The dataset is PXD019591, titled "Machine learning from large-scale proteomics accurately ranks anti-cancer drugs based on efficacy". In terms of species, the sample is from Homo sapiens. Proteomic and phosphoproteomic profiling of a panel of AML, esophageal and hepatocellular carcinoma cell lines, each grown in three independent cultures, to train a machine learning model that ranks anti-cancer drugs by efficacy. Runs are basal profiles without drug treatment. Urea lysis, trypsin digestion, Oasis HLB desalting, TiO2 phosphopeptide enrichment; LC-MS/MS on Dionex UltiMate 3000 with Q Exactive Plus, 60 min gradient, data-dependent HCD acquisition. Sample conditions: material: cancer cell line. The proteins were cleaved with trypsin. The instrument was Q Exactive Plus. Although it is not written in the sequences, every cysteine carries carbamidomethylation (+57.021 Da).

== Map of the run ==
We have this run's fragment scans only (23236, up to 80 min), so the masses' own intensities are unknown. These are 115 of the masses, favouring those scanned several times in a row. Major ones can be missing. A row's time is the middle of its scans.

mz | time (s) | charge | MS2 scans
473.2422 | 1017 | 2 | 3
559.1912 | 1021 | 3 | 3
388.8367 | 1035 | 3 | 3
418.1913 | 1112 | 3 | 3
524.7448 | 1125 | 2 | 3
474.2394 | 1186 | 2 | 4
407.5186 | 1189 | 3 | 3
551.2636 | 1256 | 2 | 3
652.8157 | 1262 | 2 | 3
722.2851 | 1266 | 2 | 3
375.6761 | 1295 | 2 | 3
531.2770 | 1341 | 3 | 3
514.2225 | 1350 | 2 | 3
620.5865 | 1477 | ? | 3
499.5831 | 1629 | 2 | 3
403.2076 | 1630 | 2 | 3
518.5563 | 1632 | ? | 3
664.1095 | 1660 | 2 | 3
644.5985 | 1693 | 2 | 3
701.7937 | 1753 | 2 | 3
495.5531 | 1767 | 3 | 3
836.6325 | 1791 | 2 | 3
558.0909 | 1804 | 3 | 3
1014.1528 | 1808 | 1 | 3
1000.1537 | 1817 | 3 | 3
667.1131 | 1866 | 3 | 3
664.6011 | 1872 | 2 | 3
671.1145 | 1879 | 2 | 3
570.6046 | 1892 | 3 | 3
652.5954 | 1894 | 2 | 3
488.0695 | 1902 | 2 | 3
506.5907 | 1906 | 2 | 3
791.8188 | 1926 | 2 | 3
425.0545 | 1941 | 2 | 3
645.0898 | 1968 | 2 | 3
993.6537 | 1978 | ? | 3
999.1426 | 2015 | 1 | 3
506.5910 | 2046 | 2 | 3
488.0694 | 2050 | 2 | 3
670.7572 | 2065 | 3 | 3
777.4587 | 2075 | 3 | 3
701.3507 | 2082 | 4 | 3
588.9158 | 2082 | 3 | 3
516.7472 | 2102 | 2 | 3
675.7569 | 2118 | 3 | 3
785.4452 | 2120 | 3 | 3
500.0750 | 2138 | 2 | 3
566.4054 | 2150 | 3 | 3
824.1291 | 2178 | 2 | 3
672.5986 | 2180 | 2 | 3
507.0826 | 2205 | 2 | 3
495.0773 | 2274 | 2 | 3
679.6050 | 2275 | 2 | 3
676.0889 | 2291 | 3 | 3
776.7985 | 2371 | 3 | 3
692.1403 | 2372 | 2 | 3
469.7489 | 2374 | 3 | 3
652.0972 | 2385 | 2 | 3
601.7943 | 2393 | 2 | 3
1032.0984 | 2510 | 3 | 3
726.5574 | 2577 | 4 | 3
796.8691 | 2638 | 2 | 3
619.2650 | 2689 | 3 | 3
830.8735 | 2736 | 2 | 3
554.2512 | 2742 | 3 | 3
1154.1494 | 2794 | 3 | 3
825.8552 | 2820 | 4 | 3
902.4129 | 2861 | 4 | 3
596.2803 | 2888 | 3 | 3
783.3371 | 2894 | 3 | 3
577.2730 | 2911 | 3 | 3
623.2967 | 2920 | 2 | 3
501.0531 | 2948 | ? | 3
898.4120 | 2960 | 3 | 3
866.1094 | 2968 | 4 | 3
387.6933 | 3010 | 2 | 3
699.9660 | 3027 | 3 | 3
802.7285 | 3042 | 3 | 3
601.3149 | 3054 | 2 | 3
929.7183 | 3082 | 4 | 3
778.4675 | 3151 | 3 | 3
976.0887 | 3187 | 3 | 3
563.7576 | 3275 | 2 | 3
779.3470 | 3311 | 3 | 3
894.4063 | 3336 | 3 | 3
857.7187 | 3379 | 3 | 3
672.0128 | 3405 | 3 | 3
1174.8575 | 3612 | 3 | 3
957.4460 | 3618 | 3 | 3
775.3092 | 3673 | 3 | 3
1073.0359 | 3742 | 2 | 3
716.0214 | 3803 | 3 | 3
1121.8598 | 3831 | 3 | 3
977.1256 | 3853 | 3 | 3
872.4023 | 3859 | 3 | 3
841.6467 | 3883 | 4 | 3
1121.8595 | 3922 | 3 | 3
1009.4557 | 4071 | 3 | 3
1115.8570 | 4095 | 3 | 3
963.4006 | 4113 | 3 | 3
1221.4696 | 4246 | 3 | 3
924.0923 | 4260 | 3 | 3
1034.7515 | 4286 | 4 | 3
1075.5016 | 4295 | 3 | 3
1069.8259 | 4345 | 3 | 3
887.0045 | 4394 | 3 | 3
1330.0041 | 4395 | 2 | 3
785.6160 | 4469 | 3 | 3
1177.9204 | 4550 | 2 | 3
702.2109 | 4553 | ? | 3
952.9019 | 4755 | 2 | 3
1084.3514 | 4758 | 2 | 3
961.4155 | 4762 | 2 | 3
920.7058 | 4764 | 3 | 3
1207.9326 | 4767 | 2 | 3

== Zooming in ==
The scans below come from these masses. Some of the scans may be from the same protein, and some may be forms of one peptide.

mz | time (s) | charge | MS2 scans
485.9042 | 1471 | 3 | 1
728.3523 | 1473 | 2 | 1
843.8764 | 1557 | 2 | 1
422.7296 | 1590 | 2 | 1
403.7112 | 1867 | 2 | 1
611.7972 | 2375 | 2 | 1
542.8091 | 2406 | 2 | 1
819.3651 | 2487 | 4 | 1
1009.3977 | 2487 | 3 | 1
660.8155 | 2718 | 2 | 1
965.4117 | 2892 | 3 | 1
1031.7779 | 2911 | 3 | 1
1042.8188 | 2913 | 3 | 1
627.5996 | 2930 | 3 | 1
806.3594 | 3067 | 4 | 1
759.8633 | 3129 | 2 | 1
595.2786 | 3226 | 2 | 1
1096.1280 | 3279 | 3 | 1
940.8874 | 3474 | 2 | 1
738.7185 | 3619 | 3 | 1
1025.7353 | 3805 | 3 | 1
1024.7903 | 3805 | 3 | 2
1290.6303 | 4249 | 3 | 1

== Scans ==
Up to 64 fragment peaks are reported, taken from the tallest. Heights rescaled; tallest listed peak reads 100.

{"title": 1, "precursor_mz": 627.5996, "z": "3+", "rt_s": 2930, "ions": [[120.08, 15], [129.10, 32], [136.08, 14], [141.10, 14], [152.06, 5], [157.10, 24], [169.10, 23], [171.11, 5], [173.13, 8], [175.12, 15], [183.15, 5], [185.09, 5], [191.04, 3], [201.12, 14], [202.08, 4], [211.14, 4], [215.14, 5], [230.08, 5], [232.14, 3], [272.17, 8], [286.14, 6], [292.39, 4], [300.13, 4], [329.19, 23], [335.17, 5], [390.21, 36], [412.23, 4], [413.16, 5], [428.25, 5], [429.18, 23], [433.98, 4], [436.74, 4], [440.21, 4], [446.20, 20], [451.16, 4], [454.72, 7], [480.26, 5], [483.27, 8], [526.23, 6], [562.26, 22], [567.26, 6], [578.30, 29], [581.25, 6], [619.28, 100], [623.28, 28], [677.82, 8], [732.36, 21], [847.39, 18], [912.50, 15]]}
Matches:
#1 PAMEPGNGS(+79.97)LDLGGDSAGR, very high
Source protein: Heterogeneous nuclear ribonucleoprotein U (HNRNPU, Q00839)
Peak annotations: 619.28 (y7) | 390.21 (y4) | 169.10 (b2) | 429.18 (b4) | 562.26 (y6) | 732.36 (y8) | 847.39 (y9) | 175.12 (y1) | 141.10 (a2) | 677.82 (y15-98^2) | 526.23 (b5) | 286.14 (internal-DLG) | 230.08 (internal-GGD) | 171.11 (internal-LG) | 300.13 (b3) | 232.14 (y2)

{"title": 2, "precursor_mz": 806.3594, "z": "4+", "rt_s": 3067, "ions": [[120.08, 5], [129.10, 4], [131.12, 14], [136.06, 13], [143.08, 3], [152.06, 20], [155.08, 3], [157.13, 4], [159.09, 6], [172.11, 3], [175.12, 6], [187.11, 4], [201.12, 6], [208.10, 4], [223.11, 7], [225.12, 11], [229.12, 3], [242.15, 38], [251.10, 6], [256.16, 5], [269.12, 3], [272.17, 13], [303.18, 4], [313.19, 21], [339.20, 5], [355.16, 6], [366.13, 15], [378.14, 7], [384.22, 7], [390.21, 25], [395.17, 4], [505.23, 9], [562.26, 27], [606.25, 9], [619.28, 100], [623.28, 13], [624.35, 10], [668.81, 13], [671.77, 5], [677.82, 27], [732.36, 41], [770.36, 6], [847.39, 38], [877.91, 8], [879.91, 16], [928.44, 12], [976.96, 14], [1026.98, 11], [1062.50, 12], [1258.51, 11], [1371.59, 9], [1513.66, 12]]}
Relative to scan 1, this peptide measures about 1341.63 Da heavier. Recurring here: that scan's y1, y4, y6, y7, y8 and y9.
Matches:
#1 LQAALDDEEAGGRPAM(+15.99)EPGNGS(+79.97)LDLGGDSAGR, high
Source protein: Heterogeneous nuclear ribonucleoprotein U (HNRNPU, Q00839)
Peak annotations: 619.28 (y7) | 732.36 (y8) | 242.15 (b2) | 847.39 (y9) | 562.26 (y6) | 677.82 (y15-98^2) | 390.21 (y4) | 313.19 (b3) | 225.12 (b2-17) | 505.23 (y5) | 384.22 (b4) | 175.12 (y1) | 256.16 (internal-AAL) | 303.18 (y3) | 269.12 (internal-PGN) | 229.12 (internal-LD) | 143.08 (internal-AA) | 155.08 (internal-PG)

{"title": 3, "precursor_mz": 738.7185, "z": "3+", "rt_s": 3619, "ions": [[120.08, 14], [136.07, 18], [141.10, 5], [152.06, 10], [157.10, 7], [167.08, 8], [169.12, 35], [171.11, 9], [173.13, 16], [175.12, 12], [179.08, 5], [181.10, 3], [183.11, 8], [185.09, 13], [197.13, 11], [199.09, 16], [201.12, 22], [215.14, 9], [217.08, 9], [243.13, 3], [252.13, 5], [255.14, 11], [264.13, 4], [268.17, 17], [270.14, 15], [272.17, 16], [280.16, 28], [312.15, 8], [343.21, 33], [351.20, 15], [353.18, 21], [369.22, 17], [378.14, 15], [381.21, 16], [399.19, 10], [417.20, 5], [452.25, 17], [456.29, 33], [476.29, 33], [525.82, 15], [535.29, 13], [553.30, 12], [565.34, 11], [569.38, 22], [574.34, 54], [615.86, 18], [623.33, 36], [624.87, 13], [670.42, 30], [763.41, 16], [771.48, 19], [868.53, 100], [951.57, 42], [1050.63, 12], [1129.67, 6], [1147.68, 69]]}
Matches:
#1 LSSEPSPAVTPVT(+79.97)PTTLIAPR, very high
Source protein: Sorting nexin-2 (SNX2, O60749)
Peak annotations: 868.53 (y8) | 1147.68 (y11-98) | 574.34 (y11-98^2) | 951.57 (y9-98) | 623.33 (y11^2) | 476.29 (y9-98^2) | 456.29 (y4) | 343.21 (y3) | 670.42 (y6) | 201.12 (b2) | 569.38 (y5) | 353.18 (internal-PSPA) | 771.48 (y7) | 268.17 (internal-PAV) | 452.25 (internal-PSPAV) | 272.17 (y2) | 173.13 (a2) | 270.14 (b3-18) | 378.14 (internal-PVT(+79.97)) | 525.82 (y10-98^2) | 185.09 (internal-PS) | 624.87 (y12-98^2) | 175.12 (y1) | 553.30 (internal-PSPAVT) | 1050.63 (y10-98) | 255.14 (y2-17) | 565.34 (internal-PAVTPV) | 197.13 (internal-PV) | 399.19 (b4-18) | 171.11 (internal-AV) | 217.08 (internal-SE) | 215.14 (internal-TL) | 183.11 (b2-18) | 167.08 (internal-PS-18) | 157.10 (internal-PS-28) | 417.20 (b4)

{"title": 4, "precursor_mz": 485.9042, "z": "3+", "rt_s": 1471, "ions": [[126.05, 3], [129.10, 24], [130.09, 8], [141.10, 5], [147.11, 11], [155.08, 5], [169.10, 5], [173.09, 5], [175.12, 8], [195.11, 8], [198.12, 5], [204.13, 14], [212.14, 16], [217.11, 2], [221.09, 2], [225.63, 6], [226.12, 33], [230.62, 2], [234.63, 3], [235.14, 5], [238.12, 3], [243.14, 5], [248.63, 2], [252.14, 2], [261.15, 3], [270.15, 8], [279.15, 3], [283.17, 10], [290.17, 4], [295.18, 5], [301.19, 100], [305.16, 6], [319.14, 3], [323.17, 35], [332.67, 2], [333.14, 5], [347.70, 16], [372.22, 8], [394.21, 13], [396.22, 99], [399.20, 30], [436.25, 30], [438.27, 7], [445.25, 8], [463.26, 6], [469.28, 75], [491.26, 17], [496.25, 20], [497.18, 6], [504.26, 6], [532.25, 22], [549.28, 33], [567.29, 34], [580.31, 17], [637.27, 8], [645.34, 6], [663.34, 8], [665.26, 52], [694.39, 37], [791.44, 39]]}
Matches:
#1 KNSS(+79.97)PAPPQPAPGK, moderate
#2 KNS(+79.97)SPAPPQPAPGK, very low
Same sequence; the site is what is uncertain.
Source protein: Cyclin-dependent kinase 12 (CDK12, Q9NYV4)
Peak annotations, assuming the first: 301.19 (y3) | 396.22 (y8^2) | 469.28 (y5) | 665.26 (b6) | 791.44 (y8) | 694.39 (y7) | 323.17 (internal-PPQ) | 567.29 (b6-98) | 226.12 (b2-17) | 399.20 (b4-98) | 129.10 (y1-18) | 496.25 (b5-98) | 580.31 (y6-17) | 491.26 (internal-PAPPQ) | 347.70 (y7^2) | 204.13 (y2) | 394.21 (internal-APPQ) | 147.11 (y1) | 283.17 (y3-18) | 130.09 (y1-17) | 637.27 (a6) | 372.22 (y4) | 195.11 (internal-PP) | 497.18 (b4) | 243.14 (b2) | 155.08 (internal-PG) | 141.10 (internal-PA-28) | 333.14 (b6^2) | 235.14 (y5^2) | 169.10 (internal-PA) | 332.67 (b7-98^2) | 248.63 (b5-98^2)

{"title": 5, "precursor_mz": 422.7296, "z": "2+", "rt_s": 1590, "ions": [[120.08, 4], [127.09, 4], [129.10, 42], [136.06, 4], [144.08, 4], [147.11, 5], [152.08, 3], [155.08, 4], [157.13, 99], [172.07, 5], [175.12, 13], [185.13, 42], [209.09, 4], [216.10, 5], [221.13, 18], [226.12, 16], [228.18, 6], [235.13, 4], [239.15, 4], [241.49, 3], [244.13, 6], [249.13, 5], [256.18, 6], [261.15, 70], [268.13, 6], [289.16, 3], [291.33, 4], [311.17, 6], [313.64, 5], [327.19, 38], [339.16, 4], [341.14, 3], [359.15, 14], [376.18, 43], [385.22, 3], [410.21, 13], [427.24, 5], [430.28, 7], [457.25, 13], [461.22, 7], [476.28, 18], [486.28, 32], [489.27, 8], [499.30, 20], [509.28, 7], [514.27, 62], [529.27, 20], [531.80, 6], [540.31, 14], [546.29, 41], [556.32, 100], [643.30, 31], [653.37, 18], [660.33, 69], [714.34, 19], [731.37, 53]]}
Matches:
#1 LANGLDNK, very high
Source protein: Small ribosomal subunit protein uS13 (RPS18, P62269)
Peak annotations: 157.13 (a2) | 261.15 (y2) | 660.33 (y6) | 731.37 (y7) | 376.18 (y3) | 129.10 (y1-18) | 185.13 (b2) | 546.29 (y5) | 643.30 (y6-17) | 714.34 (y7-17) | 359.15 (y3-17) | 489.27 (y4) | 244.13 (y2-17) | 147.11 (y1) | 172.07 (internal-NG) | 144.08 (internal-NG-28) | 339.16 (b4-17)

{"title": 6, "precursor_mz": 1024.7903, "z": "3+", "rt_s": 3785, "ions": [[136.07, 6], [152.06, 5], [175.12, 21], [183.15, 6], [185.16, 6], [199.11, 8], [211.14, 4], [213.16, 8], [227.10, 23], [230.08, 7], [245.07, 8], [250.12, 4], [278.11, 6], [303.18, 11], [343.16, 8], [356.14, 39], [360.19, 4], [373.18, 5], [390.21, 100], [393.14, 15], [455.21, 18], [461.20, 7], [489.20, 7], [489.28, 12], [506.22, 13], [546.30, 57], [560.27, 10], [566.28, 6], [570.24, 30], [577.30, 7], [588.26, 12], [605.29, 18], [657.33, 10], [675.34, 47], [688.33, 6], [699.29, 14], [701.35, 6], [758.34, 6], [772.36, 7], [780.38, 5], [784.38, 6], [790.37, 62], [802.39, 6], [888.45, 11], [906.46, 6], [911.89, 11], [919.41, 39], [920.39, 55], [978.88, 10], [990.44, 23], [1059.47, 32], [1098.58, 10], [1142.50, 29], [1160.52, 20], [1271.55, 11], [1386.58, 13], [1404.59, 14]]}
Matches:
#1 VLDNYLTSPLPEEVDETS(+79.97)AEDEGVSQR, high
Source protein: Chloride intracellular channel protein 1 (CLIC1, O00299)
Peak annotations: 390.21 (y3) | 790.37 (y7) | 546.30 (y5) | 675.34 (y6) | 919.41 (y8) | 356.14 (internal-PEE) | 1059.47 (y10-98) | 570.24 (internal-PEEVD) | 990.44 (y9) | 227.10 (internal-PE) | 175.12 (y1) | 1160.52 (y11-98) | 605.29 (b5) | 455.21 (internal-PEEV) | 393.14 (internal-DNY) | 699.29 (internal-PEEVDE) | 1404.59 (y13-98) | 506.22 (internal-LDNY) | 588.26 (b5-17) | 489.28 (y4) | 888.45 (b8-18) | 303.18 (y2) | 1098.58 (b10-18) | 657.33 (y6-18) | 978.88 (y17^2) | 199.11 (internal-PE-28) | 343.16 (internal-LDN) | 213.16 (b2) | 245.07 (internal-DE) | 772.36 (y7-18) | 577.30 (a5) | 230.08 (internal-DN) | 566.28 (internal-PLPEE) | 183.15 (internal-PL-28) | 802.39 (b7-17) | 701.35 (b6-17) | 906.46 (b8) | 185.16 (a2) | 278.11 (internal-NY) | 373.18 (y3-17) | 250.12 (internal-NY-28) | 211.14 (internal-PL)

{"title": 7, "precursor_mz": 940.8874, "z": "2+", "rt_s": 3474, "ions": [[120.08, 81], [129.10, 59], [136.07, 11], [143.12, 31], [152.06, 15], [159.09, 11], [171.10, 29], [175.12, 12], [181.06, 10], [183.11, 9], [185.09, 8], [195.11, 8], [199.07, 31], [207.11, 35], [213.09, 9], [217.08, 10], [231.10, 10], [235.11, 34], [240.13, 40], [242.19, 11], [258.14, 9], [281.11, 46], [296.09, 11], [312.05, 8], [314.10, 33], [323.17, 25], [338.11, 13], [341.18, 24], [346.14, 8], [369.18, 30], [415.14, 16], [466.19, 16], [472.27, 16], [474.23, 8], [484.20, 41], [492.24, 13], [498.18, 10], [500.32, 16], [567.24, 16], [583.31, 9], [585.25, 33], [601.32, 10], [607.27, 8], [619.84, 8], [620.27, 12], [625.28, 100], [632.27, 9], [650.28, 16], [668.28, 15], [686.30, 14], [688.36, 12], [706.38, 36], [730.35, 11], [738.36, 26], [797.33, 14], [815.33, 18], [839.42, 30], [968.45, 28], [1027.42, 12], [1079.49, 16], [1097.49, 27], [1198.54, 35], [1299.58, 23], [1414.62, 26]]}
Matches:
#1 GLS(+79.97)EDTTEETLKESFD, very high
Source protein: Nucleolin (NCL, P19338)
Peak annotations: 625.28 (y5) | 120.08 (F immonium) | 281.11 (y2) | 484.20 (b5-98) | 240.13 (b3-98) | 207.11 (internal-SF-28) | 1198.54 (y10) | 235.11 (internal-SF) | 585.25 (b6-98) | 199.07 (internal-DT-18) | 143.12 (a2) | 839.42 (y7) | 369.18 (b4-98) | 968.45 (y8) | 1097.49 (y9) | 1414.62 (y12) | 738.36 (y6) | 1299.58 (y11) | 815.33 (b8-98) | 472.27 (internal-ETLK) | 1079.49 (y9-18) | 686.30 (b7-98) | 492.24 (internal-KESF) | 338.11 (b3) | 242.19 (internal-LK) | 231.10 (internal-TE) | 217.08 (internal-DT) | 258.14 (internal-KE) | 607.27 (y5-18)

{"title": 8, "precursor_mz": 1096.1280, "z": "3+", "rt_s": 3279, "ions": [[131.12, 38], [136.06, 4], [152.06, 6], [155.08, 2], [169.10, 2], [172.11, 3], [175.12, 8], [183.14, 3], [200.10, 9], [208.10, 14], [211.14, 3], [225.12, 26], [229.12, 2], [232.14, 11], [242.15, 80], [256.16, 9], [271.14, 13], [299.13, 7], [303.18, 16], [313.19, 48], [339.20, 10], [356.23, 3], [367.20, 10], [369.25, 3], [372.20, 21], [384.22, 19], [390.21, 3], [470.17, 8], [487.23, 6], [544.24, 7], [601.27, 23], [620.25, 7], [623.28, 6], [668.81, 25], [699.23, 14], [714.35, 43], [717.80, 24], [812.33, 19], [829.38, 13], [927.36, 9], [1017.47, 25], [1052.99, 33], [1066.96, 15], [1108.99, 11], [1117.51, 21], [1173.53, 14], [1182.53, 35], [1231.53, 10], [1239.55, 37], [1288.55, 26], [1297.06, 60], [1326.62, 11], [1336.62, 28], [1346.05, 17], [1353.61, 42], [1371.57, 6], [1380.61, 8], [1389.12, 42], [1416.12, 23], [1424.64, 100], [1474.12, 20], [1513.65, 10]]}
Compared with scan 2, the neutral mass is about 63.95 Da heavier. The peaks in common include that scan's b2, b3, b4, y1 and y3.
Matches:
#1 LQAALDDEEAGGRPAMEPGNGS(+79.97)LDLGGDS(+79.97)AGR, very high
Source protein: Heterogeneous nuclear ribonucleoprotein U (HNRNPU, Q00839)
Peak annotations: 242.15 (b2) | 313.19 (b3) | 714.35 (y8-98) | 225.12 (b2-17) | 717.80 (y15-98^2) | 601.27 (y7-98) | 372.20 (y4-98) | 1474.12 (y30-98^2) | 384.22 (b4) | 812.33 (y8) | 303.18 (y3) | 1066.96 (y22-98^2) | 829.38 (y9-98) | 271.14 (internal-QAA) | 1326.62 (b13) | 232.14 (y2) | 1231.53 (y25-98^2) | 367.20 (b4-17) | 927.36 (y9) | 256.16 (internal-AAL) | 175.12 (y1) | 470.17 (y4) | 544.24 (y6-98) | 487.23 (y5-98) | 356.23 (a4)

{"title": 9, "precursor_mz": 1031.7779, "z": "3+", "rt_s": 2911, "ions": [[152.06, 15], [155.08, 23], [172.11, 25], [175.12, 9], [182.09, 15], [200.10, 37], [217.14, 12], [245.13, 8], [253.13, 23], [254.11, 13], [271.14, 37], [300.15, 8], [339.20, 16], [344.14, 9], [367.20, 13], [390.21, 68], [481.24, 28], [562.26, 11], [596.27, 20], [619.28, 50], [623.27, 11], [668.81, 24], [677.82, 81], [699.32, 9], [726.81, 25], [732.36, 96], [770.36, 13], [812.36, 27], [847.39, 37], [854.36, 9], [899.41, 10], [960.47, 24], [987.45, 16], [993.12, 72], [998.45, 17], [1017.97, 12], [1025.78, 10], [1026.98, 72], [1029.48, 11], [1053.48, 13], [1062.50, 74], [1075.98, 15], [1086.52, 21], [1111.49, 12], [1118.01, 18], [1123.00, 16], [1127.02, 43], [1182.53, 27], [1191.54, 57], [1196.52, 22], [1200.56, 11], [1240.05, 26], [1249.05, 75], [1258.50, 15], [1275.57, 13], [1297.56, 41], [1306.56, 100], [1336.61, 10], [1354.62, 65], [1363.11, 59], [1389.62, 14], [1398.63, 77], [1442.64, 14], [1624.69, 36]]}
Against scan 1, this peptide measures about 1212.53 Da heavier. Shared peaks include scan 1's y1, y4, y6, y7, y8 and y9.
Matches:
#1 QAALDDEEAGGRPAMEPGNGS(+79.97)LDLGGDSAGR, very high
Source protein: Heterogeneous nuclear ribonucleoprotein U (HNRNPU, Q00839)
Peak annotations: 1306.56 (y27-98^2) | 732.36 (y8) | 677.82 (y15-98^2) | 1398.63 (y29-98^2) | 1249.05 (y26-98^2) | 1062.50 (y23-98^2) | 1026.98 (y22-98^2) | 390.21 (y4) | 1354.62 (y15-98) | 1363.11 (y28-98^2) | 1191.54 (y25-98^2) | 619.28 (y7) | 1127.02 (y24-98^2) | 271.14 (b3) | 847.39 (y9) | 200.10 (b2) | 1624.69 (b16-17) | 481.24 (b5-18) | 812.36 (b16-18^2) | 172.11 (a2) | 726.81 (y15^2) | 960.47 (y10) | 155.08 (internal-PG) | 253.13 (b3-18) | 1196.52 (b12-17) | 1086.52 (y12-98) | 596.27 (b6-18) | 182.09 (b2-18) | 254.11 (b3-17) | 367.20 (b4-17) | 1111.49 (y23^2) | 562.26 (y6) | 1200.56 (y13-98) | 1025.78 (prec-18^3) | 175.12 (y1) | 344.14 (internal-LDD) | 854.36 (b8-18) | 300.15 (internal-ALD)

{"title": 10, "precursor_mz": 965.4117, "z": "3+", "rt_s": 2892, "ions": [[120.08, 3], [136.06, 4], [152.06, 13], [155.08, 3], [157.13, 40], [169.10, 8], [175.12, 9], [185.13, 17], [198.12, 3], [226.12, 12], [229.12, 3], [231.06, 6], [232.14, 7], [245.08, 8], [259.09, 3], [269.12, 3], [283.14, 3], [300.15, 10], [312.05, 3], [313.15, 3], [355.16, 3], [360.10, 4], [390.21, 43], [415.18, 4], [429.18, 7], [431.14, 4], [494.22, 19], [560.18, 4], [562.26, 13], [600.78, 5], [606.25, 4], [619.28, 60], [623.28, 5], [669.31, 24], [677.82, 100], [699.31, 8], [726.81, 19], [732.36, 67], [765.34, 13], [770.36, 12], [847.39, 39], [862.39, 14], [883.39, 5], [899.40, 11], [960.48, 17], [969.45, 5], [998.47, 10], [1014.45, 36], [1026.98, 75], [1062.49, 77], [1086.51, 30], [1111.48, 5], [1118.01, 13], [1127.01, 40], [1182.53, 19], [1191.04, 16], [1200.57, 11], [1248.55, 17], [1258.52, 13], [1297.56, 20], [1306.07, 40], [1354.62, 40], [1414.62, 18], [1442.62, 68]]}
Relative to scan 9, this peptide measures about 199.10 Da lighter. Shared peaks include scan 9's y1, y4, y6, y7, y8, y9, y10 and y15^2.
Matches:
#1 ALDDEEAGGRPAMEPGNGS(+79.97)LDLGGDSAGR, very high
Source protein: Heterogeneous nuclear ribonucleoprotein U (HNRNPU, Q00839)
Peak annotations: 677.82 (y15-98^2) | 1062.49 (y23-98^2) | 1026.98 (y22-98^2) | 1442.62 (b14) | 732.36 (y8) | 619.28 (y7) | 390.21 (y4) | 157.13 (a2) | 1127.01 (y24-98^2) | 1354.62 (y15-98) | 847.39 (y9) | 1014.45 (b10) | 1086.51 (y12-98) | 1182.53 (b12) | 726.81 (y15^2) | 1414.62 (a14) | 960.48 (y10) | 185.13 (b2) | 562.26 (y6) | 998.47 (y21-98^2) | 300.15 (b3) | 175.12 (y1) | 245.08 (internal-DE) | 169.10 (internal-PA) | 232.14 (y2) | 231.06 (internal-DD) | 600.78 (y13-98^2) | 415.18 (b4) | 360.10 (internal-DDE) | 155.08 (internal-PG) | 259.09 (internal-EE) | 229.12 (internal-LD) | 269.12 (internal-PGN)

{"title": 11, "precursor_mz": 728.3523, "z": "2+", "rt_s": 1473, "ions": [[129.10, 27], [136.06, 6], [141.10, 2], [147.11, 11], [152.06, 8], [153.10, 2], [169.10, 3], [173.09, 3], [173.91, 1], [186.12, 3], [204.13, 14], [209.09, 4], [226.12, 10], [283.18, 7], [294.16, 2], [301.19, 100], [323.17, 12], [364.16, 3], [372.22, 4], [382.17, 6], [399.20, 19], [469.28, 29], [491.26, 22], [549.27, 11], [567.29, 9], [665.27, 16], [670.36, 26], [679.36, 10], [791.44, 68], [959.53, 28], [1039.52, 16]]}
Matches:
#1 KNSS(+79.97)PAPPQPAPGK, high
#2 KNS(+79.97)SPAPPQPAPGK, very low
Same sequence; the site is what is uncertain.
Source protein: Cyclin-dependent kinase 12 (CDK12, Q9NYV4)
Peak annotations, assuming the first: 301.19 (y3) | 791.44 (y8) | 469.28 (y5) | 959.53 (y10) | 129.10 (y1-18) | 491.26 (internal-PAPPQ) | 399.20 (b4-98) | 665.27 (b6) | 204.13 (y2) | 323.17 (internal-PPQ) | 147.11 (y1) | 679.36 (prec-98^2) | 226.12 (b2-17) | 567.29 (b6-98) | 283.18 (y3-18) | 372.22 (y4) | 169.10 (internal-PA) | 186.12 (y2-18) | 141.10 (internal-PA-28)

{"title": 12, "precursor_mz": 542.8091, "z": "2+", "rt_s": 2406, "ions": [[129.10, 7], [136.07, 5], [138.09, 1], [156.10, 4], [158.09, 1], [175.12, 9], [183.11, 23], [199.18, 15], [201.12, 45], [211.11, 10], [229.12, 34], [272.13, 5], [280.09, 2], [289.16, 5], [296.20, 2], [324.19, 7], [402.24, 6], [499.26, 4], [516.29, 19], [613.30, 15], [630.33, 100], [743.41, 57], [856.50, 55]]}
Matches:
#1 EVLINNINR, very high
Source protein: Eukaryotic translation initiation factor 2 subunit 1 (EIF2S1, P05198)
Peak annotations: 630.33 (y5) | 743.41 (y6) | 856.50 (y7) | 201.12 (a2) | 229.12 (b2) | 516.29 (y4) | 613.30 (y5-17) | 211.11 (b2-18) | 175.12 (y1) | 324.19 (b3-18) | 402.24 (y3) | 272.13 (y2-17) | 289.16 (y2) | 499.26 (y4-17) | 158.09 (y1-17)

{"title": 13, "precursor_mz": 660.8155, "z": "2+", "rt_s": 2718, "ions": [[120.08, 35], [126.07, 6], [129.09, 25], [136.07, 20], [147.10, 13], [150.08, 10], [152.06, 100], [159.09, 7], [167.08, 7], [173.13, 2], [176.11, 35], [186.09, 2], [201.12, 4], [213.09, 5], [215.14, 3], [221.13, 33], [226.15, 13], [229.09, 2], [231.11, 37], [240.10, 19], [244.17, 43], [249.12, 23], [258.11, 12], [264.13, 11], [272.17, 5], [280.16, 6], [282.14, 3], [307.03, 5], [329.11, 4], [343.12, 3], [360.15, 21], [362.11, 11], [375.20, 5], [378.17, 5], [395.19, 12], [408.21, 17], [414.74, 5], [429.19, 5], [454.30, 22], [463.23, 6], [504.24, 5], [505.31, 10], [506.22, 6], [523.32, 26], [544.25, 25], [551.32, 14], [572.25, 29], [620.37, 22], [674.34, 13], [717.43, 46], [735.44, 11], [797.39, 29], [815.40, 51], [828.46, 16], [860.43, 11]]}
Matches:
#1 FTEQPPS(+79.97)PLPK, very high
Source protein: Transmembrane protein 131 (TMEM131, Q92545)
Peak annotations: 815.40 (y7) | 717.43 (y7-98) | 244.17 (y2) | 231.11 (b2-18) | 120.08 (F immonium) | 221.13 (a2) | 572.25 (internal-PPS(+79.97)PL) | 797.39 (y7-18) | 523.32 (y5-98) | 249.12 (b2) | 620.37 (y6-98) | 454.30 (y4) | 360.15 (b3-18) | 240.10 (internal-EQ-18) | 408.21 (y7^2) | 226.15 (y2-18) | 258.11 (internal-EQ) | 362.11 (internal-PPS(+79.97)) | 506.22 (b4) | 463.23 (y8-18^2) | 378.17 (b3)

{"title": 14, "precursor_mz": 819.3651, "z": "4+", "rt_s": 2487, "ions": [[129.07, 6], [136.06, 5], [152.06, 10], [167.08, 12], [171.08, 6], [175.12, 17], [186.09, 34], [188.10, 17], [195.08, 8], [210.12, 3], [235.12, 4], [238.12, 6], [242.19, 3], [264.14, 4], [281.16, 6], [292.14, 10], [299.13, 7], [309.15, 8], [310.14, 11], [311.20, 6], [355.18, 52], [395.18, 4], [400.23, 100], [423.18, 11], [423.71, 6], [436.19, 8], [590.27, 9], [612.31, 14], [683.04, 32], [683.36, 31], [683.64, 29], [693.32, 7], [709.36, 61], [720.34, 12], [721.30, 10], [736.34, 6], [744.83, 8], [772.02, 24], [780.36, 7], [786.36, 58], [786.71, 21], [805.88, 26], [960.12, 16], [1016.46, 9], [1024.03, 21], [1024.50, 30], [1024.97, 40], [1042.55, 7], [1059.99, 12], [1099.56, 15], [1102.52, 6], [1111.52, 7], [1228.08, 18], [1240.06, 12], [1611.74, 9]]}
Matches:
#1 (+42.01)-AGQPGHMPHGGSS(+79.97)NNLCHTLGPVHPPDPQR, low
#2 (+42.01)-AGQPGHMPHGGS(+79.97)SNNLCHTLGPVHPPDPQR, very low
#3 (+42.01)-AGQPGHMPHGGSSNNLCHT(+79.97)LGPVHPPDPQR, very low
Same sequence; the site is what is uncertain.
Source protein: Serine/threonine-protein kinase Nek6 (NEK6, Q9HC98)
Peak annotations, assuming the first: 400.23 (y3) | 709.36 (y6) | 355.18 (y6^2) | 175.12 (y1) | 1099.56 (y10) | 612.31 (y5) | 1059.99 (y18^2) | 423.18 (internal-PGHM) | 721.30 (b7) | 292.14 (internal-PGH) | 590.27 (b6) | 436.19 (internal-PHGGS) | 744.83 (y27^4) | 1111.52 (y21-98^2) | 1042.55 (y9) | 299.13 (b3) | 171.08 (b2) | 423.71 (y7^2)

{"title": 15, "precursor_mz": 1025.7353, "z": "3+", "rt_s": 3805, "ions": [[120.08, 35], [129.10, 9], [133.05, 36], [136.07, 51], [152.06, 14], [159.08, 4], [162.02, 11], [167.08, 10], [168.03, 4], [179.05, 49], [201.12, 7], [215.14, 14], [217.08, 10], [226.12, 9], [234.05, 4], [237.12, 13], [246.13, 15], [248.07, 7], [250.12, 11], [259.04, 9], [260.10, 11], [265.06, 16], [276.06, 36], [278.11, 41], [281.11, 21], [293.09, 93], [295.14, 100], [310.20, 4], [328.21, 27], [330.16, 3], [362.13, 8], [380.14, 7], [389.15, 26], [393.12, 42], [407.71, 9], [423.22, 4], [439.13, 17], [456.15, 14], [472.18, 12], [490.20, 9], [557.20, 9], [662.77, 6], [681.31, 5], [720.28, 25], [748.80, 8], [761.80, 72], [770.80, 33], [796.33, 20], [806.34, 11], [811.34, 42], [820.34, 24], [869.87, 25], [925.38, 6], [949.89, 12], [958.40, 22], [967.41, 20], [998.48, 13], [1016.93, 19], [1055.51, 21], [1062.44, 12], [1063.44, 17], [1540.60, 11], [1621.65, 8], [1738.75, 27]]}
Matches:
#1 S(+79.97)PQPPVEEEDEHFDDTVVCLDTYNC, high
Source protein: Heterogeneous nuclear ribonucleoprotein U (HNRNPU, Q00839)
Peak annotations: 295.14 (b3-98) | 293.09 (y2) | 136.07 (Y immonium) | 179.05 (y1) | 393.12 (b3) | 278.11 (internal-YN) | 276.06 (y2-17) | 120.08 (F immonium) | 389.15 (internal-CLD) | 967.41 (b17-98^2) | 1016.93 (b18-98^2) | 439.13 (y3-17) | 265.06 (b2) | 456.15 (y3) | 250.12 (internal-YN-28) | 260.10 (internal-VC) | 217.08 (internal-DT) | 167.08 (b2-98) | 226.12 (internal-PQ) | 490.20 (internal-CLDT) | 557.20 (y4) | 362.13 (internal-DTY-18) | 1621.65 (y13) | 380.14 (internal-DTY) | 201.12 (internal-TV) | 681.31 (internal-PPVEEE) | 423.22 (internal-PPVE) | 330.16 (internal-LDT)

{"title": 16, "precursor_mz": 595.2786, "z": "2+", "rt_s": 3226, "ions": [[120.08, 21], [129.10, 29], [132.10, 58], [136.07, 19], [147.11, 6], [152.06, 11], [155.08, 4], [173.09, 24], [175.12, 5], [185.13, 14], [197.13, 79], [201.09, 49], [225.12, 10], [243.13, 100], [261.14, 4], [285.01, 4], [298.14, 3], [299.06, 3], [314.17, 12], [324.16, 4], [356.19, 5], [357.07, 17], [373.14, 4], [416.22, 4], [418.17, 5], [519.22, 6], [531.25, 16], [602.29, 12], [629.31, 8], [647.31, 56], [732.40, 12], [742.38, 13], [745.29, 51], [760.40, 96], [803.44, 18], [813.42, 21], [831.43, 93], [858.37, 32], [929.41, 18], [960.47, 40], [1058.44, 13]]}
Matches:
#1 KTGS(+79.97)YGALAEI, moderate
#2 KT(+79.97)GSYGALAEI, very low
Same sequence; the site is what is uncertain.
Source protein: Protein phosphatase 1 regulatory subunit 12A (PPP1R12A, O14974)
Peak annotations, assuming the first: 243.13 (y2-18) | 760.40 (b8-98) | 831.43 (b9-98) | 132.10 (y1) | 647.31 (b7-98) | 745.29 (b7) | 201.09 (internal-AE) | 960.47 (b10-98) | 858.37 (b8) | 173.09 (internal-AE-28) | 929.41 (b9) | 185.13 (internal-AL) | 1058.44 (b10) | 314.17 (y3-18) | 356.19 (b4-98) | 324.16 (b7-98^2) | 416.22 (b9-98^2) | 261.14 (y2) | 373.14 (b7^2)

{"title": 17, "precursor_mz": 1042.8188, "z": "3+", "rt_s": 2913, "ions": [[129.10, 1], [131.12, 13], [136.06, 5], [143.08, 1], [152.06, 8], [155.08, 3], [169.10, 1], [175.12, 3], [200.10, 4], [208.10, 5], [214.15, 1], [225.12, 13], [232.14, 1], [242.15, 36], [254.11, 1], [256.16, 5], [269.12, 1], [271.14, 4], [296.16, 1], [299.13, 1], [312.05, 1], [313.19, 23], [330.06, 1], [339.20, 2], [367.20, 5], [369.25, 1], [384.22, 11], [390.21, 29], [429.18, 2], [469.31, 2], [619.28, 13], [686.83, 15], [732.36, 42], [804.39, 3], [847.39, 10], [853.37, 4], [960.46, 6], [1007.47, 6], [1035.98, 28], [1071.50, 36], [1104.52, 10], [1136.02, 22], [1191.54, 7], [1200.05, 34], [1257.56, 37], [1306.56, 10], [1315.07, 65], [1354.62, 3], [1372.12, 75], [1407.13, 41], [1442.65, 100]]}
Compared with scan 8, the neutral mass is about 159.93 Da lighter. Recurring here: scan 8's b2, b3, b4, y1 and y2.
Matches:
#1 LQAALDDEEAGGRPAMEPGNGSLDLGGDSAGR, very high
Source protein: Heterogeneous nuclear ribonucleoprotein U (HNRNPU, Q00839)
Peak annotations: 1372.12 (y28^2) | 732.36 (y8) | 1071.50 (y23^2) | 242.15 (b2) | 390.21 (y4) | 1035.98 (y22^2) | 313.19 (b3) | 1136.02 (y24^2) | 686.83 (y15^2) | 619.28 (y7) | 225.12 (b2-17) | 384.22 (b4) | 1104.52 (y12) | 847.39 (y9) | 1306.56 (y27-18^2) | 1191.54 (y25-18^2) | 960.46 (y10) | 1007.47 (y21^2) | 256.16 (internal-AAL) | 367.20 (b4-17) | 271.14 (internal-QAA) | 200.10 (internal-QA) | 175.12 (y1) | 155.08 (internal-PG) | 429.18 (internal-PAME) | 296.16 (b3-17) | 269.12 (internal-PGN) | 232.14 (y2) | 169.10 (internal-PA) | 214.15 (a2) | 143.08 (internal-AA)

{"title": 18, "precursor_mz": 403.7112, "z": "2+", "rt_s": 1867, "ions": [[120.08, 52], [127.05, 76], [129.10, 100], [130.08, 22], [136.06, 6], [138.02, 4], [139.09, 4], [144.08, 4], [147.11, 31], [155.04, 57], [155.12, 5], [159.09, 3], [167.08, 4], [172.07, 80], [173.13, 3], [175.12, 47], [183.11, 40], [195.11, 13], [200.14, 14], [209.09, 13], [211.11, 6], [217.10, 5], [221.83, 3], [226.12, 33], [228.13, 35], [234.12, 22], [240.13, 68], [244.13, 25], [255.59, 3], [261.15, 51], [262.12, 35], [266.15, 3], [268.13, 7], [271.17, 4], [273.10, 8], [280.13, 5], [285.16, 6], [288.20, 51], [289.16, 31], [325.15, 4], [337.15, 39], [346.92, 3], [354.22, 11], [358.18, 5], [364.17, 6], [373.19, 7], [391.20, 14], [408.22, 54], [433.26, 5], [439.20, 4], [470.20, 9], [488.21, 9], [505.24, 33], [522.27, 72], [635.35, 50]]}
Matches:
#1 GNLNFNK, very high
Source protein: Nucleolin (NCL, P19338)
Peak annotations: 129.10 (y1-18) | 172.07 (b2) | 522.27 (y4) | 155.04 (b2-17) | 408.22 (y3) | 120.08 (F immonium) | 261.15 (y2) | 635.35 (y5) | 228.13 (internal-NL) | 262.12 (internal-NF) | 505.24 (y4-17) | 147.11 (y1) | 244.13 (y2-17) | 130.08 (y1-17) | 234.12 (internal-NF-28) | 391.20 (y3-17) | 200.14 (internal-NL-28) | 268.13 (b3-17) | 285.16 (b3) | 144.08 (a2)

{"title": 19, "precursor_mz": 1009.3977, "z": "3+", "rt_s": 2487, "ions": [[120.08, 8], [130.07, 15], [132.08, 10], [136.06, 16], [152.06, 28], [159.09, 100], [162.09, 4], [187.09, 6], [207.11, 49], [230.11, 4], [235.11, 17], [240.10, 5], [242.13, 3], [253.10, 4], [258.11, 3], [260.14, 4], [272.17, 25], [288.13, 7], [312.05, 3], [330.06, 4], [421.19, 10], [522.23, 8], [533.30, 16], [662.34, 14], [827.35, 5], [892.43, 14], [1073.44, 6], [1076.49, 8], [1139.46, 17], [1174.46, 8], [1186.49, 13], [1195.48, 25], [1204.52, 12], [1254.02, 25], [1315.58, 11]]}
Matches:
#1 SFWTQDSDENEQEQQS(+79.97)DTEEGSNKK, high
Source protein: Protein phosphatase 1 regulatory subunit 12A (PPP1R12A, O14974)
Peak annotations: 159.09 (W immonium) | 207.11 (a2) | 235.11 (b2) | 533.30 (y5) | 892.43 (y8) | 662.34 (y6) | 1204.52 (y11-98) | 421.19 (b3) | 120.08 (F immonium) | 522.23 (b4) | 1174.46 (y10) | 1076.49 (y10-98) | 288.13 (internal-WT) | 240.10 (internal-EQ-18) | 260.14 (internal-WT-28) | 230.11 (internal-TQ) | 258.11 (internal-EQ)

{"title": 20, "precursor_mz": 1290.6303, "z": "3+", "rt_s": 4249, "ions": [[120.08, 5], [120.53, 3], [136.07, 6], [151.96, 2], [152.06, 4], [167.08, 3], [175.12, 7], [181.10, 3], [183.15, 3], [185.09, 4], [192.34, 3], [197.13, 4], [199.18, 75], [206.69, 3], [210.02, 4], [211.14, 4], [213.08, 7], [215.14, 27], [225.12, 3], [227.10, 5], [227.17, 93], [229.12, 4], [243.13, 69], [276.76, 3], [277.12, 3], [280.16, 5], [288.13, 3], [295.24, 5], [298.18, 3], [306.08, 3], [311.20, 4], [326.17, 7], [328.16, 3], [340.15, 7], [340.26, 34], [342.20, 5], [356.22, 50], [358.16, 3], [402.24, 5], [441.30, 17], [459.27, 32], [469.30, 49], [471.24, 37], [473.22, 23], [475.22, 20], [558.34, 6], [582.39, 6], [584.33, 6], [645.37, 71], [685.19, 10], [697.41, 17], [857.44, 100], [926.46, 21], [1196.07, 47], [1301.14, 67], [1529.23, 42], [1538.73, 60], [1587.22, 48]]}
Matches:
#1 LILELDPTFEPIPTHMNALGSQANGSVS(+79.97)PDSVGGGLR, high
Source protein: Tensin-3 (TNS3, Q68CZ2)
Peak annotations: 857.44 (y9) | 227.17 (b2) | 199.18 (a2) | 645.37 (y7) | 243.13 (internal-LE) | 1301.14 (y27-98^2) | 356.22 (internal-ILE) | 469.30 (b4) | 1587.22 (y31^2) | 1196.07 (y25-98^2) | 471.24 (internal-LELD) | 340.26 (b3) | 459.27 (y5) | 215.14 (internal-LE-28) | 926.46 (y10-98) | 475.22 (internal-PTFE) | 441.30 (a4) | 697.41 (b6) | 175.12 (y1) | 213.08 (internal-DP) | 340.15 (internal-ELD-18) | 326.17 (internal-LDP) | 558.34 (y6) | 582.39 (b5) | 227.10 (internal-EP) | 120.08 (F immonium) | 402.24 (y4) | 185.09 (internal-DP-28) | 229.12 (internal-LD) | 211.14 (internal-PI) | 358.16 (internal-ELD) | 183.15 (internal-PI-28) | 225.12 (internal-LE-18) | 277.12 (internal-FE)

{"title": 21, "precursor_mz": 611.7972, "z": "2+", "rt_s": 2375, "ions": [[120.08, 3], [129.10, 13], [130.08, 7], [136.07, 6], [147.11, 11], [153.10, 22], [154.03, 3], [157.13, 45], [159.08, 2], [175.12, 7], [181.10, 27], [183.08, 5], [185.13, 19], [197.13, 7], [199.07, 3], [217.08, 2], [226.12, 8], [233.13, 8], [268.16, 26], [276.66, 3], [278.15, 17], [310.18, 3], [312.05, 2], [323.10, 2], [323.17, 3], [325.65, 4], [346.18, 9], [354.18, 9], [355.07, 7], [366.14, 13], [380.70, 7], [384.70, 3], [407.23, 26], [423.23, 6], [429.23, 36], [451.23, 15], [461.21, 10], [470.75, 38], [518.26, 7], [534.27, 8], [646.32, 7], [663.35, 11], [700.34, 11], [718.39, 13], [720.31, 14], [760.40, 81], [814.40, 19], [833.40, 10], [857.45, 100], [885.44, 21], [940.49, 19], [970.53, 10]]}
Matches:
#1 AIT(+79.97)PPQQPYK, very high
Source protein: Cyclin-dependent kinase 12 (CDK12, Q9NYV4)
Peak annotations: 857.45 (y7) | 760.40 (y6) | 157.13 (a2) | 470.75 (y8-98^2) | 429.23 (y7^2) | 268.16 (b3-98) | 407.23 (y3) | 940.49 (y8-98) | 185.13 (b2) | 451.23 (internal-PPQQ) | 366.14 (b3) | 129.10 (y1-18) | 718.39 (b7-98) | 147.11 (y1) | 663.35 (y5) | 354.18 (internal-PQQ) | 226.12 (internal-PQ) | 646.32 (y5-17) | 380.70 (y6^2) | 518.26 (y4-17) | 130.08 (y1-17) | 310.18 (y2) | 323.17 (internal-PPQ)

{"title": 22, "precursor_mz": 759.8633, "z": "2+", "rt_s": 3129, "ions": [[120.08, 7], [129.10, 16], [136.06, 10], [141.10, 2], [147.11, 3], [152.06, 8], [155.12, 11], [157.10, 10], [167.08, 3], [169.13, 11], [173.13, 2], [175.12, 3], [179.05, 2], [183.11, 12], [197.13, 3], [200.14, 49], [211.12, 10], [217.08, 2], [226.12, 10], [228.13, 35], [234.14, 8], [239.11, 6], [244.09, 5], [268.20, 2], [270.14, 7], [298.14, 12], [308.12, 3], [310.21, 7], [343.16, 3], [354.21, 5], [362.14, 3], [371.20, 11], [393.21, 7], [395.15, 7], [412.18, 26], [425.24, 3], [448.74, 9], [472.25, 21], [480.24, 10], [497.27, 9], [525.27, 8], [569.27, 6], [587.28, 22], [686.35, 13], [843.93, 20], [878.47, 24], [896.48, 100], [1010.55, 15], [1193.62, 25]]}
Matches:
#1 NLDS(+79.97)LPLVDTHSK, very high
Source protein: Vimentin (VIM, P08670)
Peak annotations: 896.48 (y8) | 200.14 (a2) | 228.13 (b2) | 412.18 (b4-98) | 1193.62 (y11-98) | 878.47 (y8-18) | 587.28 (y5) | 472.25 (y4) | 129.10 (y1-18) | 686.35 (y6) | 371.20 (y3) | 448.74 (y8^2) | 234.14 (y2) | 525.27 (b5-98) | 310.21 (internal-PLV) | 569.27 (y5-18) | 239.11 (internal-TH) | 343.16 (b3) | 425.24 (internal-PLVD) | 147.11 (y1) | 217.08 (internal-DT)

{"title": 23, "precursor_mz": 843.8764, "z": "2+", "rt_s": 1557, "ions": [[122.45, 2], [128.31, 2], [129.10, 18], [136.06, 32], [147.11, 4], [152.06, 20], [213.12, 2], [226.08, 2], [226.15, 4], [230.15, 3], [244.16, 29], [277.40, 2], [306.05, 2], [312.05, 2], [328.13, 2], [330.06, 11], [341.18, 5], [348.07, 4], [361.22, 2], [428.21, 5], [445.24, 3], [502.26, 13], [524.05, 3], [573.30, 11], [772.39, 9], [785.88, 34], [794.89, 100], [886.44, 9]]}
Matches:
#1 KTES(+79.97)FQNAQAGSNPK, high
Source protein: A-kinase anchor protein 1, mitochondrial (AKAP1, Q92667)
Peak annotations: 794.89 (prec-98^2) | 244.16 (y2) | 129.10 (y1-18) | 502.26 (y5) | 573.30 (y6) | 772.39 (y8) | 886.44 (y9) | 428.21 (b4-98) | 341.18 (b3-18) | 226.15 (y2-18) | 147.11 (y1) | 230.15 (b2) | 445.24 (y4) | 213.12 (b2-17)

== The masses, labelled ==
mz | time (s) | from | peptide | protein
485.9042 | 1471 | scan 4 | KNSS(+79.97)PAPPQPAPGK (site uncertain) | CDK12
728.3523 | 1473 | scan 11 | KNSS(+79.97)PAPPQPAPGK (site uncertain) | CDK12
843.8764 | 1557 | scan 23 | KTES(+79.97)FQNAQAGSNPK | AKAP1
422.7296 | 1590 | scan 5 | LANGLDNK | RPS18
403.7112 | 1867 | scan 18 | GNLNFNK | NCL
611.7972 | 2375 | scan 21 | AIT(+79.97)PPQQPYK | CDK12
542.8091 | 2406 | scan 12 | EVLINNINR | EIF2S1
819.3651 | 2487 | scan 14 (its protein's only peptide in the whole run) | (+42.01)-AGQPGHMPHGGSS(+79.97)NNLCHTLGPVHPPDPQR (site uncertain) | NEK6 (rests on one peptide)
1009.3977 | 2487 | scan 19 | SFWTQDSDENEQEQQS(+79.97)DTEEGSNKK | PPP1R12A
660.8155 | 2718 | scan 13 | FTEQPPS(+79.97)PLPK | TMEM131
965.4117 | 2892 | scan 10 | ALDDEEAGGRPAMEPGNGS(+79.97)LDLGGDSAGR | HNRNPU
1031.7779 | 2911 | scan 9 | QAALDDEEAGGRPAMEPGNGS(+79.97)LDLGGDSAGR | HNRNPU
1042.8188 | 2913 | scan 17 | LQAALDDEEAGGRPAMEPGNGSLDLGGDSAGR | HNRNPU
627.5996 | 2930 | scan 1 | PAMEPGNGS(+79.97)LDLGGDSAGR | HNRNPU
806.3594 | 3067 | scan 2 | LQAALDDEEAGGRPAM(+15.99)EPGNGS(+79.97)LDLGGDSAGR | HNRNPU
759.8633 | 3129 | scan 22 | NLDS(+79.97)LPLVDTHSK | VIM
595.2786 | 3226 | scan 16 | KTGS(+79.97)YGALAEI (site uncertain) | PPP1R12A
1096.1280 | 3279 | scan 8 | LQAALDDEEAGGRPAMEPGNGS(+79.97)LDLGGDS(+79.97)AGR | HNRNPU
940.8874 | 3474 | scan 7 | GLS(+79.97)EDTTEETLKESFD | NCL
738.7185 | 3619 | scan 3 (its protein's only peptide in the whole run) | LSSEPSPAVTPVT(+79.97)PTTLIAPR | SNX2 (rests on one peptide)
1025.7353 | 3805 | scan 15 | S(+79.97)PQPPVEEEDEHFDDTVVCLDTYNC | HNRNPU
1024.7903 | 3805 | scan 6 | VLDNYLTSPLPEEVDETS(+79.97)AEDEGVSQR | CLIC1
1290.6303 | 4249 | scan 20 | LILELDPTFEPIPTHMNALGSQANGSVS(+79.97)PDSVGGGLR | TNS3

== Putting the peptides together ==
- Scans 1, 2, 8, 9, 10, 15 and 17: 5 peptides of Heterogeneous nuclear ribonucleoprotein U (HNRNPU, Q00839). These scans cover residues 38-69 and 271-295 of its 825 residues.
- Scans 4, 11 and 21: 2 peptides of Cyclin-dependent kinase 12 (CDK12, Q9NYV4). These scans cover residues 690-699 and 1080-1093 of its 1490 residues.
- Scans 7 and 18: 2 peptides of Nucleolin (NCL, P19338). These scans cover residues 312-318 and 578-593 of its 710 residues.
- Scans 16 and 19: 2 peptides of Protein phosphatase 1 regulatory subunit 12A (PPP1R12A, O14974). These scans cover residues 442-452 and 856-880 of its 1030 residues.